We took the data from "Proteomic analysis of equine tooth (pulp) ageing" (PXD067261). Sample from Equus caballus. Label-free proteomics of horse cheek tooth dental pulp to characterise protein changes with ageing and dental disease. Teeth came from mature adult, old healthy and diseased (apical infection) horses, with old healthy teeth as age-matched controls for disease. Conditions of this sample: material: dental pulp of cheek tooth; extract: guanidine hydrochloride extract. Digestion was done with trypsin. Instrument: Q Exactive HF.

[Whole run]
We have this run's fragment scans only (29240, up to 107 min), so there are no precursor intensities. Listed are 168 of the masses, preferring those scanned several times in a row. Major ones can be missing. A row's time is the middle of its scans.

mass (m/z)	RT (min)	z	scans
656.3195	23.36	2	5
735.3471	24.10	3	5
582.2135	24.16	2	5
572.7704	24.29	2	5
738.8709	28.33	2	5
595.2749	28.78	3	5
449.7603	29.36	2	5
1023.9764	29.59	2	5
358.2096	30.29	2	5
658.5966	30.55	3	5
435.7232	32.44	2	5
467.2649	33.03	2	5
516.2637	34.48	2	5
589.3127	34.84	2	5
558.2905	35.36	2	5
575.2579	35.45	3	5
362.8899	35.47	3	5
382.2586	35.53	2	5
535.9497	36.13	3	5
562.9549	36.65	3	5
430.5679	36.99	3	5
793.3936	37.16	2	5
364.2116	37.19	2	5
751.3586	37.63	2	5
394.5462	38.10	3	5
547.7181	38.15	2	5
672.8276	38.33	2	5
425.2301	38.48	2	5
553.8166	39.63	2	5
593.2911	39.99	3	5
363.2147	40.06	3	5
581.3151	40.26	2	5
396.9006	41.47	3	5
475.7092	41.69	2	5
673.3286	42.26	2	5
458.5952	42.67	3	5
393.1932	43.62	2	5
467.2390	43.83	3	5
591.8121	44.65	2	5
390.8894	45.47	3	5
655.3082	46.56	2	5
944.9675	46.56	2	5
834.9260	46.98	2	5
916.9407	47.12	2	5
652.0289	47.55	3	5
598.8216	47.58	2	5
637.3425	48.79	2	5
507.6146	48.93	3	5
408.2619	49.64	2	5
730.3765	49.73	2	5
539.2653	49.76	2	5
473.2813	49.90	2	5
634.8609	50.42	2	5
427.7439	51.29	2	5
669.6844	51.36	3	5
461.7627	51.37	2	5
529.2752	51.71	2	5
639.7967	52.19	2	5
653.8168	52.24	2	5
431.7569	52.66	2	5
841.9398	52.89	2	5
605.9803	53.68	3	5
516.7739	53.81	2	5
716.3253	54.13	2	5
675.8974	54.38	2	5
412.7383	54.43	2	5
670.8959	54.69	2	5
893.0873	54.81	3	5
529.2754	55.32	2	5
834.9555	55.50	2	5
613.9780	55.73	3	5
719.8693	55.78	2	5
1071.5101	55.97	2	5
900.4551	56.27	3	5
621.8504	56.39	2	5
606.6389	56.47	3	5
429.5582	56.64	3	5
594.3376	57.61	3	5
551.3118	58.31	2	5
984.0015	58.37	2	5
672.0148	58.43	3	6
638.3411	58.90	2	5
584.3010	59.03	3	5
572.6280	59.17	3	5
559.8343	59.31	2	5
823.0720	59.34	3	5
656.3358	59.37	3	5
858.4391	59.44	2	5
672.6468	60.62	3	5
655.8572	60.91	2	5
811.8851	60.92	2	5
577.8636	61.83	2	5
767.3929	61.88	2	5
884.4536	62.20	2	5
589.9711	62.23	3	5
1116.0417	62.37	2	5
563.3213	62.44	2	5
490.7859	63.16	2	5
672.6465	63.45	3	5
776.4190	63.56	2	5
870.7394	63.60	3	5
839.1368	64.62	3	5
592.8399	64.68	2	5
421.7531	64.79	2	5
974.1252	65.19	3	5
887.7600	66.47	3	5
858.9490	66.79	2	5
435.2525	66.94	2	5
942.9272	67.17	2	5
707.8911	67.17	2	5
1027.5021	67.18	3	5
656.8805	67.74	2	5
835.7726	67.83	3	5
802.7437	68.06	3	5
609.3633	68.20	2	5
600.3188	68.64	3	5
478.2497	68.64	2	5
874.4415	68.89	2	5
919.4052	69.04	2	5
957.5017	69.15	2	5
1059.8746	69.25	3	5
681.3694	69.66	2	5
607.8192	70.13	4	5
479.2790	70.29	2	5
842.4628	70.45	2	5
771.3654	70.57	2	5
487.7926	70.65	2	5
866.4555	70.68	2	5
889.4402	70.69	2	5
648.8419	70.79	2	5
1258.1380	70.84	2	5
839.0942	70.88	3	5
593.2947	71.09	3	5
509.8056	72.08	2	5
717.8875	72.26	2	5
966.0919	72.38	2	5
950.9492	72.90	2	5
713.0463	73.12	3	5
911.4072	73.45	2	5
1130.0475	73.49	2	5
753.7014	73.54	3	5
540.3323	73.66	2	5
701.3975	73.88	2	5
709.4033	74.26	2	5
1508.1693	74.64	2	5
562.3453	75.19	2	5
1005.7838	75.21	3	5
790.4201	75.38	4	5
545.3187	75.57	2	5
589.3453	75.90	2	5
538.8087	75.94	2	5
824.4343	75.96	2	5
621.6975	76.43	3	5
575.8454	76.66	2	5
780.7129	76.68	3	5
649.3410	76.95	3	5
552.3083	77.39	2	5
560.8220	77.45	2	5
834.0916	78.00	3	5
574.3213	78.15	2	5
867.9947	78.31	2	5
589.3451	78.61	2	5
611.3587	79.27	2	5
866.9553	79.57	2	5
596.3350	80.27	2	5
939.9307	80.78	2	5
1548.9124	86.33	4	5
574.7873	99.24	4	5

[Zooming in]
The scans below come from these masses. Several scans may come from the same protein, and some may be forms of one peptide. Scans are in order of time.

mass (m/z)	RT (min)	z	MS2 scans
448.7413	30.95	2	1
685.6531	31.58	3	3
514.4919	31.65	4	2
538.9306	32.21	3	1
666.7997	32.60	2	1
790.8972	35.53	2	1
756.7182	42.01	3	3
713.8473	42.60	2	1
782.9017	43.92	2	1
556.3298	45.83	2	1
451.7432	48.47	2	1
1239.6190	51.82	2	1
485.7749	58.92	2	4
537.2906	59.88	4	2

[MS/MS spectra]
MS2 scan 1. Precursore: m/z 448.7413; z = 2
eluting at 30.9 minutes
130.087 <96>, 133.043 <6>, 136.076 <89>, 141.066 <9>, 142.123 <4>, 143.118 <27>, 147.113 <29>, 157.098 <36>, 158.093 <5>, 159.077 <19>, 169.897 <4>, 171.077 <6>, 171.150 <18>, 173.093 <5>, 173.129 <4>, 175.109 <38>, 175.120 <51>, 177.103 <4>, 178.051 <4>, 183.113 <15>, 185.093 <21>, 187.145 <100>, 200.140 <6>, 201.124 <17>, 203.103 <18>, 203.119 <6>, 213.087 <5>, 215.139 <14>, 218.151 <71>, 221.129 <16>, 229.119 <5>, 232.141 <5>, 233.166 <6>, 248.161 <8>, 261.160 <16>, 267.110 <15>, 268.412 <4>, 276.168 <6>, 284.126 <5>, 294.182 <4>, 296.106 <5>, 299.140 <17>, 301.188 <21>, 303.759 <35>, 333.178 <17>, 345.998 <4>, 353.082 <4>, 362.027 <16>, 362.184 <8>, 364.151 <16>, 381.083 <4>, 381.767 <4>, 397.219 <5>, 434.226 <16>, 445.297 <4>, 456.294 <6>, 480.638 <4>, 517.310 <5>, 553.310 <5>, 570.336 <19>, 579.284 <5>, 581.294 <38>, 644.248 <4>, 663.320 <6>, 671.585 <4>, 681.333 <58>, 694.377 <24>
Ranked matches:
* TTIFTDAK (prob. 99%)
Marked peaks: 130.087 (y1-NH3), 218.151 (y2), 175.109 (a2), 581.294 (y5), 147.113 (y1), 694.377 (y6), 185.093 (b2-H2O), 203.103 (b2), 201.124 (y2-NH3), 333.178 (y3), 364.151 (internal-FTD), 434.226 (y4), 200.140 (y2-H2O)

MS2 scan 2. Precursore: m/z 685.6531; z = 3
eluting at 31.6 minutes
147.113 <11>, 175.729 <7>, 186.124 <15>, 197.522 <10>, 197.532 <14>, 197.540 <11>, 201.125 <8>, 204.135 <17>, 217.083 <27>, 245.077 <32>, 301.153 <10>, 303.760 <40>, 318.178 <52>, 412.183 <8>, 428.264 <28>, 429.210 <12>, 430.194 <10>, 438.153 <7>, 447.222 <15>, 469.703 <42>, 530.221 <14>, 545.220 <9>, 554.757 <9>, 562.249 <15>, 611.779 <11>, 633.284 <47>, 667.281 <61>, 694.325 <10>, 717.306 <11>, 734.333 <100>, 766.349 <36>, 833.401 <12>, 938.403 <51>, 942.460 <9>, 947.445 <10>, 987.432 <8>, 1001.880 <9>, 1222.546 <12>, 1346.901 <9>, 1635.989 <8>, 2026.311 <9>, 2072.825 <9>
Ranked matches:
* DEERHVGDLGNVTADENGK (prob. 99%)
Marked peaks: 734.333 (y7), 667.281 (b5), 318.178 (y3), 938.403 (b8), 633.284 (y6), 469.703 (b8++), 766.349 (b6), 245.077 (b2), 217.083 (a2), 204.135 (y2), 447.222 (y4), 186.124 (y2-H2O), 562.249 (y5), 530.221 (b4), 1222.546 (b11), 833.401 (y8), 429.210 (y4-H2O), 717.306 (y7-NH3), 147.113 (y1), 611.779 (b11++), 430.194 (y4-NH3), 947.445 (y9), 301.153 (y3-NH3), 545.220 (y5-NH3), 554.757 (b10++), 987.432 (y10-NH3), 201.125 (internal-VT)

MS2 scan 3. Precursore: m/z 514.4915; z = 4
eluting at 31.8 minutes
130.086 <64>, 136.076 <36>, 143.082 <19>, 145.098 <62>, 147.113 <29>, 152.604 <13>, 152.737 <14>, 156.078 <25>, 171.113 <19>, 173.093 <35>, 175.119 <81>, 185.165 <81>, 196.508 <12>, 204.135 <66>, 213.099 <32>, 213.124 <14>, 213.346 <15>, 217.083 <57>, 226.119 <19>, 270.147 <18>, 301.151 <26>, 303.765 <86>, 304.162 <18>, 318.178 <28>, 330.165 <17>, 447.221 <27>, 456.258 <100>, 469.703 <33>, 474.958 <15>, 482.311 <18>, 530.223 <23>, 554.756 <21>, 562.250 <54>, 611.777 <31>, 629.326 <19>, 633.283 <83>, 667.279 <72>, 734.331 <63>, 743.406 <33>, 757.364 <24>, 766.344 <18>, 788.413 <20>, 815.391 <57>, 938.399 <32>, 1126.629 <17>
Same neutral mass as scan 2, in a different charge state and at about the same time. The peaks in common include that scan's b11++, y1, y2, y3, y4, y5, y6 and y7.
Ranked matches:
* DEERHVGDLGNVTADENGK (prob. 99%)
Marked peaks: 633.283 (y6), 667.279 (b5), 204.135 (y2), 130.086 (y1-NH3), 734.331 (y7), 145.098 (internal-TA-CO), 815.391 (y8-H2O), 217.083 (a2), 562.250 (y5), 173.093 (internal-TA), 469.703 (b8++), 938.399 (b8), 611.777 (b11++), 147.113 (y1), 318.178 (y3), 447.221 (y4), 301.151 (y3-NH3), 530.223 (b4), 554.756 (b10++), 171.113 (internal-LG), 766.344 (b6)

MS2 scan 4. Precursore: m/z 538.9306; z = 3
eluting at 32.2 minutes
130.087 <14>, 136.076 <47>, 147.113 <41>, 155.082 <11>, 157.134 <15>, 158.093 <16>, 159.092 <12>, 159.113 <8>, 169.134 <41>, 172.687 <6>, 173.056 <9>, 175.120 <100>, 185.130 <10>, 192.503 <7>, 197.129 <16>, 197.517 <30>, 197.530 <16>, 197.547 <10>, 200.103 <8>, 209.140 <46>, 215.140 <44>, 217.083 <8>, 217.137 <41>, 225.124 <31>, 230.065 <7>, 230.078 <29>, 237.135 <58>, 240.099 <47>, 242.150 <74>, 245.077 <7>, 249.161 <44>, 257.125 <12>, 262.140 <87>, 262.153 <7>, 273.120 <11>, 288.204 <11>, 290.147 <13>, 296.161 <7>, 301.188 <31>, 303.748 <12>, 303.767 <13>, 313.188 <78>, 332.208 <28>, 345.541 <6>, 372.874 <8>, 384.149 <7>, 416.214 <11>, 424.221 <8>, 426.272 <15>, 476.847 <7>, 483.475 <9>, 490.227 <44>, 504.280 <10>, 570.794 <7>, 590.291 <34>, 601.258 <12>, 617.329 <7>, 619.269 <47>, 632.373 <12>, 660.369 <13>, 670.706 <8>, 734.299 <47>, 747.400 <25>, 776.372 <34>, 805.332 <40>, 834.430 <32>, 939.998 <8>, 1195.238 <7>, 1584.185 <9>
Ranked matches:
* IQALQQQADEAEDR (prob. 99%)
Marked peaks: 175.120 (y1), 313.188 (b3), 242.150 (b2), 734.299 (y6), 619.269 (y5), 490.227 (y4), 805.332 (y7), 225.124 (b2-NH3), 158.093 (y1-NH3), 426.272 (b4), 290.147 (y2), 601.258 (y5-H2O), 273.120 (y2-NH3), 296.161 (b3-NH3)

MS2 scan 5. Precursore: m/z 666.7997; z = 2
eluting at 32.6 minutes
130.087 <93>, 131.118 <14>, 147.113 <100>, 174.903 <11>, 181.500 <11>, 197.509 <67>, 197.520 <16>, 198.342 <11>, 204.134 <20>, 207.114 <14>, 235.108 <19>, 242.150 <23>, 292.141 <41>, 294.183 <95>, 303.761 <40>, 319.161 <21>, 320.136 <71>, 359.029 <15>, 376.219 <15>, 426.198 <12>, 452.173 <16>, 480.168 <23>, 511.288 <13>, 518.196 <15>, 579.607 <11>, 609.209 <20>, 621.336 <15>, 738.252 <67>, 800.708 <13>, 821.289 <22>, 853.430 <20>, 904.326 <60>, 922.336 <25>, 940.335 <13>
Ranked matches:
* [-17.0265]-QAHC[+57.0215]EETTVFK (prob. 99%)
Marked peaks: 147.113 (y1), 294.183 (y2), 130.087 (y1-NH3), 320.136 (b3), 738.252 (b6), 292.141 (a3), 922.336 (b8-H2O), 480.168 (b4), 821.289 (b7-H2O), 609.209 (b5), 853.430 (y7), 452.173 (a4), 376.219 (y3-NH3), 940.335 (b8)

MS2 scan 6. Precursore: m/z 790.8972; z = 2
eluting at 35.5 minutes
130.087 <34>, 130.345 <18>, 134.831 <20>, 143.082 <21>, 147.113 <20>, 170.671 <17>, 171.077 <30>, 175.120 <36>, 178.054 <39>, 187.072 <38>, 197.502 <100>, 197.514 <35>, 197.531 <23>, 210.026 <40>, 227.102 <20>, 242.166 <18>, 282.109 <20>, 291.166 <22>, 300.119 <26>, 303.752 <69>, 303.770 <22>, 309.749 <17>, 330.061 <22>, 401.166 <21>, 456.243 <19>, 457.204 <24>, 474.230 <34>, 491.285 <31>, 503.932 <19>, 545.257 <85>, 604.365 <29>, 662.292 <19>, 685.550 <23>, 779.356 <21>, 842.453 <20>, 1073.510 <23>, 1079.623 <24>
Ranked matches:
* ADVDM[+15.9949]KDSVISLSGK (prob. 90%)
Marked peaks: 187.072 (b2), 130.087 (y1-NH3), 491.285 (y5), 604.365 (y6), 291.166 (y3), 401.166 (b4), 147.113 (y1)

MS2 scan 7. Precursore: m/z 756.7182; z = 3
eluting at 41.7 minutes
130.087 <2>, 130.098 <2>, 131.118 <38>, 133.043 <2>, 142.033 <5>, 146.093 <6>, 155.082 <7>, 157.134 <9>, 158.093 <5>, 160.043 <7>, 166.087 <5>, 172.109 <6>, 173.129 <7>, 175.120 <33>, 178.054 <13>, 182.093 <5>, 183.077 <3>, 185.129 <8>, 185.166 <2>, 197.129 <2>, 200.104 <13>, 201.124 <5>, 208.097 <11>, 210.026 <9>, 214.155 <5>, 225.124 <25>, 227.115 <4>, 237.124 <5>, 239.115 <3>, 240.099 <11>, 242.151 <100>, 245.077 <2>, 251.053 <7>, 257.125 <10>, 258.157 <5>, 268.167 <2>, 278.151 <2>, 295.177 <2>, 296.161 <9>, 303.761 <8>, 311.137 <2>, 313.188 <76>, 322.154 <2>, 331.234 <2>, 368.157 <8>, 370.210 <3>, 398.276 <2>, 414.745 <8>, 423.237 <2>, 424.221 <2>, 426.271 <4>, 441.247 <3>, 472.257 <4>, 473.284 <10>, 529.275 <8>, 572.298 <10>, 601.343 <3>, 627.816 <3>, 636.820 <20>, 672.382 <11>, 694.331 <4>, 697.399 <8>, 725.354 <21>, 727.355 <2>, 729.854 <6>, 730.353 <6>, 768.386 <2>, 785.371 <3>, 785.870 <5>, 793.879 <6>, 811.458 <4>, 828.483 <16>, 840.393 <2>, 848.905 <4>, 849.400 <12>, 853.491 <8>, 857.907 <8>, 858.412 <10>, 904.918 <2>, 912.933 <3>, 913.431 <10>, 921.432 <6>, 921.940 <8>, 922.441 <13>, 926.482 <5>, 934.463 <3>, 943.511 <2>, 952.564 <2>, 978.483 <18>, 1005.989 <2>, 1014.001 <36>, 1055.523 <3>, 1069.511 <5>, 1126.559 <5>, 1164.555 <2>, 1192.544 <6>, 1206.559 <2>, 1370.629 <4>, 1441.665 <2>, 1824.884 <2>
Relative to scan 4, this peptide measures about 653.36 Da heavier. Recurring here: that scan's b2, b3, b4 and y1. Shifted by that mass: scan 4's y2 to 943.511 (y8 here).
Ranked matches:
* IQALQQQADEAEDRAQGLQR (prob. 99%)
Marked peaks: 242.151 (b2), 313.188 (b3), 1014.001 (y18++), 175.120 (y1), 225.124 (b2-NH3), 636.820 (y11++), 978.483 (y17++), 828.483 (y7), 922.441 (y16++ isotope), 200.104 (internal-QA), 849.400 (y15-NH3++), 672.382 (y6), 913.431 (y16-NH3++), 572.298 (y10++), 473.284 (y4), 257.125 (internal-QQ), 858.412 (y15++ isotope), 157.134 (internal-AL-CO), 296.161 (b3-NH3), 857.907 (y15++), 921.940 (y16++), 414.745 (y7++), 185.129 (internal-AL), 793.879 (y14++), 730.353 (y13++ isotope), 172.109 (internal-QA-CO), 729.854 (y13++), 1069.511 (y19-NH3++), 926.482 (y8-NH3), 1126.559 (y10-NH3), 158.093 (y1-NH3), 214.155 (a2), 785.870 (y14-NH3++ isotope), 694.331 (y12++), 1370.629 (y12-NH3), 848.905 (y15-H2O++), 811.458 (y7-NH3), 472.257 (y8++), 426.271 (b4), 601.343 (y5), 1055.523 (y9-NH3), 627.816 (y11-H2O++), 785.371 (y14-NH3++), 441.247 (internal-QALQ), 370.210 (internal-LQQ), 912.933 (y16-H2O++), 295.177 (b3-H2O), 943.511 (y8), 1441.665 (y13-NH3), 245.077 (internal-DE), 398.276 (a4)

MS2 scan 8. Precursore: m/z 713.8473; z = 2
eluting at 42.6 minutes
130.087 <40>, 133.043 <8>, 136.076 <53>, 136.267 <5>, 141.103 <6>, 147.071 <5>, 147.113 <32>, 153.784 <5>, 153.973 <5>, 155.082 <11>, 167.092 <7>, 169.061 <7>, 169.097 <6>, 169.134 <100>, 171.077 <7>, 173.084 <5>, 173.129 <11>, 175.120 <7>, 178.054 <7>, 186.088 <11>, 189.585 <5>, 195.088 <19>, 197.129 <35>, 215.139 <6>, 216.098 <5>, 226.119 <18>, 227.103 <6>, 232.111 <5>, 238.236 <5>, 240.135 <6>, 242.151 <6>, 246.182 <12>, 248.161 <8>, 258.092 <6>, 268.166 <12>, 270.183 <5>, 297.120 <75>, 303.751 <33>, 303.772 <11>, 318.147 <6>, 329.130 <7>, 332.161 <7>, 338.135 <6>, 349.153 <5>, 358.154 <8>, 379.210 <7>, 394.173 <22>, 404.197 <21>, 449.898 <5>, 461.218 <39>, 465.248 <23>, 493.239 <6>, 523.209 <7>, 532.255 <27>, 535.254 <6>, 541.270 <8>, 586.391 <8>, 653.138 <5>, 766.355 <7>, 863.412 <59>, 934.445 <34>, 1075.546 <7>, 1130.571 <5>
Ranked matches:
* [-17.0265]-QGQPVAPAYAGPC[+57.0215]K (prob. 99%)
Marked peaks: 169.134 (internal-PV-CO), 297.120 (b3), 863.412 (y8), 136.076 (immonium Y), 130.087 (y1-NH3), 461.218 (y4), 197.129 (internal-PV), 934.445 (y9), 147.113 (y1), 532.255 (y5), 465.248 (a5), 394.173 (b4), 404.197 (y3), 226.119 (internal-QP), 268.166 (internal-PVA), 186.088 (internal-GQ), 155.082 (internal-GP), 133.043 (immonium C(cam)), 169.061 (b2), 766.355 (y7), 332.161 (internal-PAY), 258.092 (internal-PC[+57.0215]), 169.097 (internal-AP), 240.135 (internal-APA), 493.239 (b5), 141.103 (internal-AP-CO), 1130.571 (y11)

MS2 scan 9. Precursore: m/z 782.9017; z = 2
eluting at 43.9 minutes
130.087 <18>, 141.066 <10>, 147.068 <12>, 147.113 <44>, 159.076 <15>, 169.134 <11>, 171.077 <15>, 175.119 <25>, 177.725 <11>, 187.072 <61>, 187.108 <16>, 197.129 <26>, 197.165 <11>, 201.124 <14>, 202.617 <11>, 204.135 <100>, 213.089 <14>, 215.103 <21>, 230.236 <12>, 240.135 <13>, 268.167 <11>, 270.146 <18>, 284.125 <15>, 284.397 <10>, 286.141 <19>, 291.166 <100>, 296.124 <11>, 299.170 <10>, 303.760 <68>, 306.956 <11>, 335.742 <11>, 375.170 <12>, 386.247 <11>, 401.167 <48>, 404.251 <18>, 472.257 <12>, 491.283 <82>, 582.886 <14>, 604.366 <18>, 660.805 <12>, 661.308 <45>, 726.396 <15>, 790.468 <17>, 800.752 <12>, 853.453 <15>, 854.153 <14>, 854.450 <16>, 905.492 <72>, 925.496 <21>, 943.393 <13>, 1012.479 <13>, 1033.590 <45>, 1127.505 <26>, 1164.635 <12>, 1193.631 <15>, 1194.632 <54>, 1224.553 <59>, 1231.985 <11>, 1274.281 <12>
Against scan 6, the neutral mass is about 15.99 Da lighter. Recurring here: that scan's b2, b4, y1, y3, y5 and y6.
Ranked matches:
* ADVDMKDSVISLSGK (prob. 99%)
Marked peaks: 291.166 (y3), 204.135 (y2), 491.283 (y5), 905.492 (y9), 187.072 (b2), 401.167 (b4), 1033.590 (y10), 147.113 (y1), 215.103 (internal-DV), 286.141 (b3), 404.251 (y4), 604.366 (y6), 130.087 (y1-NH3), 790.468 (y8), 187.108 (y2-NH3), 159.076 (a2), 201.124 (internal-IS), 375.170 (internal-DMK), 1164.635 (y11)

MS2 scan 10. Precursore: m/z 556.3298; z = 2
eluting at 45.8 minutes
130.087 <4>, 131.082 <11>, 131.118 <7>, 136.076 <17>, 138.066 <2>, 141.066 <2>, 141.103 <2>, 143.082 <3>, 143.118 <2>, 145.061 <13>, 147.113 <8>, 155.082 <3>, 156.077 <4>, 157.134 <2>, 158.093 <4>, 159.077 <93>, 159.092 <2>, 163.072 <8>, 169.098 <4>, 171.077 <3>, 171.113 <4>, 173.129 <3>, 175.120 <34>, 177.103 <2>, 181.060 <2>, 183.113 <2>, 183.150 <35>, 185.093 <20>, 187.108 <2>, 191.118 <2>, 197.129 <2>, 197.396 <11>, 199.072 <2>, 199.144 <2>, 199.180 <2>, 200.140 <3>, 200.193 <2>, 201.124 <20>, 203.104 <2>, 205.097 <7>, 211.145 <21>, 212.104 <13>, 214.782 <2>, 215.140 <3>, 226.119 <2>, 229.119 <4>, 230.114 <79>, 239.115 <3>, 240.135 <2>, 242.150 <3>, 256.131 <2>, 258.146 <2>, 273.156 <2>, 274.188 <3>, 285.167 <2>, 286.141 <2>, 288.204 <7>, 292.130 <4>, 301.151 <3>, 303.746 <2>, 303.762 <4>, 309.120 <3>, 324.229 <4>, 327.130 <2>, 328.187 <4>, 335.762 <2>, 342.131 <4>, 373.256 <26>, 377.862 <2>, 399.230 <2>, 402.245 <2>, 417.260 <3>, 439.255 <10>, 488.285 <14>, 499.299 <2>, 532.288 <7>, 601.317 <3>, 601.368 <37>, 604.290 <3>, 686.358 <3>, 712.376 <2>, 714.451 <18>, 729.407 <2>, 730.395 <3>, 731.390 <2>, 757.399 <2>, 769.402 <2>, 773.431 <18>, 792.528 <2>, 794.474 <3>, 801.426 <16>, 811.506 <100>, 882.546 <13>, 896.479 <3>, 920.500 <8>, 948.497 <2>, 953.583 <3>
Ranked matches:
* TGAAPIIDVVR (prob. 99%)
Marked peaks: 811.506 (y7), 159.077 (b2), 230.114 (b3), 601.368 (y5), 183.150 (internal-PI-CO), 175.120 (y1), 373.256 (y3), 211.145 (internal-PI), 201.124 (internal-ID-CO), 714.451 (y6), 488.285 (y4), 212.104 (b3-H2O), 882.546 (y8), 131.082 (a2), 439.255 (internal-PIID), 169.098 (internal-AP), 229.119 (internal-ID), 328.187 (internal-IDV), 158.093 (y1-NH3), 324.229 (internal-PII), 143.082 (internal-AA), 301.151 (b4), 794.474 (y7-NH3), 953.583 (y9), 274.188 (y2), 141.103 (internal-AP-CO), 273.156 (a4), 240.135 (internal-AAP), 199.144 (internal-VV), 141.066 (b2-H2O)

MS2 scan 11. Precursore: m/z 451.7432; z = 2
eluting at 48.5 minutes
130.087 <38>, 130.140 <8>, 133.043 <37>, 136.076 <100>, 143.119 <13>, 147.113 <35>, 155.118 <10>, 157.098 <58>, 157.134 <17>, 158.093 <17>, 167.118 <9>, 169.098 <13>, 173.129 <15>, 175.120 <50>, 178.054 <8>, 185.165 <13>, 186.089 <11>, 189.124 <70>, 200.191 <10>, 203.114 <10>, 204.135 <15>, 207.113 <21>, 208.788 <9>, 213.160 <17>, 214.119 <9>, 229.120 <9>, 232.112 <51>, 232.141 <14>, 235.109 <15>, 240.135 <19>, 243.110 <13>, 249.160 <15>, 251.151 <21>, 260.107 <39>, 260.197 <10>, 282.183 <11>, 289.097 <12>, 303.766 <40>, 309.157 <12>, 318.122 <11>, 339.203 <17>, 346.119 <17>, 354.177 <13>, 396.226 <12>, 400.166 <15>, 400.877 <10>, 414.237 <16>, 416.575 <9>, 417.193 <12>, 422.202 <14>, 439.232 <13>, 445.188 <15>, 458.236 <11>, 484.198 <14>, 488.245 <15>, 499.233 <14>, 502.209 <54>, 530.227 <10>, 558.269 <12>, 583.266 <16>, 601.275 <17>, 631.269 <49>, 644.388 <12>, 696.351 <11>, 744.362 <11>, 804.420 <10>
Ranked matches:
* GVGGAC[+57.0215]VLVA (prob. 75%)
* none of these (prob. 25%)
Marked peaks: 189.124 (y2), 157.098 (b2), 502.209 (b6), 133.043 (immonium C(cam)), 601.275 (b7), 583.266 (b7-H2O), 484.198 (b6-H2O), 696.351 (b8-H2O), 214.119 (b3)

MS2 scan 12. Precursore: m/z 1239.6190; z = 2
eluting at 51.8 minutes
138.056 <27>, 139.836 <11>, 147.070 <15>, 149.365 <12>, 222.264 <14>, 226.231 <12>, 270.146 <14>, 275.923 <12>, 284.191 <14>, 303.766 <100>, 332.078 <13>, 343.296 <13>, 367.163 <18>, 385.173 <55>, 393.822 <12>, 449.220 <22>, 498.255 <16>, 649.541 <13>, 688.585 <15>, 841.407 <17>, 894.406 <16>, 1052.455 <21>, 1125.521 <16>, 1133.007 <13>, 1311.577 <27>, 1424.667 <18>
Ranked matches:
* VIPATDLSQQISTAGTEASGTGNMK as its M+1 isotope (prob. 60%)
* none of these (prob. 40%)
Marked peaks: 1311.577 (y14), 449.220 (y4), 1052.455 (y11), 1424.667 (y15), 894.406 (y9)

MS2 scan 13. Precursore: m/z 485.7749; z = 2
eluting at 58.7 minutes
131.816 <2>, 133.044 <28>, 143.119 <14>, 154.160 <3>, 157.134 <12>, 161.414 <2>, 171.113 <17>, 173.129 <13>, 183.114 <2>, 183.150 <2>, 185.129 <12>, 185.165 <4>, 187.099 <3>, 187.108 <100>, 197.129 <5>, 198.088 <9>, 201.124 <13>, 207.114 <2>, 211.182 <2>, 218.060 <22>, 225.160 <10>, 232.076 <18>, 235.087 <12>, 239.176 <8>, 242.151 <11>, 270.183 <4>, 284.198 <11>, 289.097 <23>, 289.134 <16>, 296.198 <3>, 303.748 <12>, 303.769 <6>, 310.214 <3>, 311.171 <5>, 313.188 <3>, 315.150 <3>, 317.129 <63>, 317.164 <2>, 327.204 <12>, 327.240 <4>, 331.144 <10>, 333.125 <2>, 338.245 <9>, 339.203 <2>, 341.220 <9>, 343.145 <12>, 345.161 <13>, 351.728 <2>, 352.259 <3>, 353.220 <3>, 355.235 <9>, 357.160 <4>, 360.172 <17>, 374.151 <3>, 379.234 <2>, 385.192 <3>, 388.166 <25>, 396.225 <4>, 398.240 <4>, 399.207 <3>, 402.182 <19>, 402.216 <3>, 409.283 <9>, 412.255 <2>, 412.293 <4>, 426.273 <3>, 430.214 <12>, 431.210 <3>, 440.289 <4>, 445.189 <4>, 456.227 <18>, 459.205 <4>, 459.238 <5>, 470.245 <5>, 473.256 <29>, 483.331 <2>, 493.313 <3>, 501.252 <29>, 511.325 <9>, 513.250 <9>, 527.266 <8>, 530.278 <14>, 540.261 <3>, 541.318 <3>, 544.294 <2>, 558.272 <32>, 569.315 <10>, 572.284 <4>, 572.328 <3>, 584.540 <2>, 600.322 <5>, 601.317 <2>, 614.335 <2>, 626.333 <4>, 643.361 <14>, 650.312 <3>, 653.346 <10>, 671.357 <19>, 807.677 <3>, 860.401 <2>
Ranked matches:
* LAC[+57.0215]GVIGIAP (prob. 99%)
Marked peaks: 187.108 (y2), 317.129 (internal-C[+57.0215]GV), 501.252 (b5), 473.256 (a5), 133.044 (immonium C(cam)), 388.166 (internal-AC[+57.0215]GV), 289.097 (internal-AC[+57.0215]G), 671.357 (b7), 402.182 (b4), 643.361 (a7), 345.161 (b3), 157.134 (a2), 430.214 (internal-C[+57.0215]GVI), 327.204 (internal-GVIG), 185.129 (b2), 284.198 (internal-IGI), 242.151 (internal-GIA), 653.346 (b7-H2O), 355.235 (internal-IGIA), 270.183 (internal-GVI), 317.164 (a3), 339.203 (y4-H2O), 614.335 (b6)

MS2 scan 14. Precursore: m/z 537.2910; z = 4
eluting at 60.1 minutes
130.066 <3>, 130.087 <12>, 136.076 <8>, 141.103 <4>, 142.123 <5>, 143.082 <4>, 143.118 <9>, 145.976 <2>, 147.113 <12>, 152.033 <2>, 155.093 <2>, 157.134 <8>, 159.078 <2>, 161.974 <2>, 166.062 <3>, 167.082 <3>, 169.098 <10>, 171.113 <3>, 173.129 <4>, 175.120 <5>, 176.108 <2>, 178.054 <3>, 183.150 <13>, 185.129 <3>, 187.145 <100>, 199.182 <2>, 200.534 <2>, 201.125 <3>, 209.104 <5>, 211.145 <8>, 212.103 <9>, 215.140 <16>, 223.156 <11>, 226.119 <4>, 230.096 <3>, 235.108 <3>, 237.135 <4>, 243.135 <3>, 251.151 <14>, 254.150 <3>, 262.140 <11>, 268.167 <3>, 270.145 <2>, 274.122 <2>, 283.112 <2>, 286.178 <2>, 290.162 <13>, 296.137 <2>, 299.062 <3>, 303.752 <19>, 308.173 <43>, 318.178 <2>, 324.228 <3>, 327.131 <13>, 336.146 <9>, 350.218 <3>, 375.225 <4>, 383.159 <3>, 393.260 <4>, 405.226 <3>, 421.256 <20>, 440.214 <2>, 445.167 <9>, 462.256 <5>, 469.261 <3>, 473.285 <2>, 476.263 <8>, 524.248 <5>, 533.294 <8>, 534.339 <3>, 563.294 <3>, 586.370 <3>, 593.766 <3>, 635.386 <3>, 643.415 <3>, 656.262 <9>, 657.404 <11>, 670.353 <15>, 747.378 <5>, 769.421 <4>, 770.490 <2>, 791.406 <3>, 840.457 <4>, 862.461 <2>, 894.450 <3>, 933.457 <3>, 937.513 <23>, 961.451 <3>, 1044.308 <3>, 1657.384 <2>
Ranked matches:
* TLAVHLPNDFTPAVHASLDK (prob. 99%)
Marked peaks: 187.145 (a2), 308.173 (internal-AVH), 937.513 (y9), 421.256 (internal-LAVH), 215.140 (b2), 670.353 (y6), 327.131 (internal-PND), 130.087 (y1-NH3), 147.113 (y1), 262.140 (y2), 476.263 (internal-PAVHA), 533.294 (y5), 747.378 (y14-H2O++), 462.256 (y4), 769.421 (y7), 840.457 (y8), 375.225 (y3), 268.167 (b3-H2O), 350.218 (internal-VHL), 405.226 (internal-PAVH), 563.294 (internal-PAVHAS), 469.261 (y9++), 635.386 (b6), 440.214 (internal-LPND), 270.145 (internal-TPA), 286.178 (b3), 296.137 (internal-HAS)

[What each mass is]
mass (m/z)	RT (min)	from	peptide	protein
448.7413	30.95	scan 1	TTIFTDAK	ELOB
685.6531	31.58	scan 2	DEERHVGDLGNVTADENGK	SOD1
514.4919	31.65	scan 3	DEERHVGDLGNVTADENGK	SOD1
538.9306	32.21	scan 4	IQALQQQADEAEDR	TPM4
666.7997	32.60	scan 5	[-17.0265]-QAHC[+57.0215]EETTVFK	CRYM
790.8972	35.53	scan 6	ADVDM[+15.9949]KDSVISLSGK	SOD1
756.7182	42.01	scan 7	IQALQQQADEAEDRAQGLQR	TPM4
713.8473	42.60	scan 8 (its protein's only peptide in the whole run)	[-17.0265]-QGQPVAPAYAGPC[+57.0215]K	ISYNA1 (rests on one peptide)
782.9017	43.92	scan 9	ADVDMKDSVISLSGK	SOD1
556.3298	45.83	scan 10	TGAAPIIDVVR	RPL27A
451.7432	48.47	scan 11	GVGGAC[+57.0215]VLVA (uncertain)	RPL27A, if the peptide is right
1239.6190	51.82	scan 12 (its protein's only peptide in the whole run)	VIPATDLSQQISTAGTEASGTGNMK as its M+1 isotope (uncertain)	PYGL, if the peptide is right (rests on one peptide)
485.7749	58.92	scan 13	LAC[+57.0215]GVIGIAP	SOD1
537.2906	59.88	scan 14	TLAVHLPNDFTPAVHASLDK	HBA (or a close relative)

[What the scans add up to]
- Scans 2, 3, 6, 9 and 13: 3 peptides of Superoxide dismutase [Cu-Zn] (SOD1, P00443). These scans cover residues 77-110 and 145-154 of its 154 residues.
- Scans 4 and 7: 2 peptides of Tropomyosin alpha-4 chain (TPM4, P02561). These scans cover residues 14-33 of its 248 residues.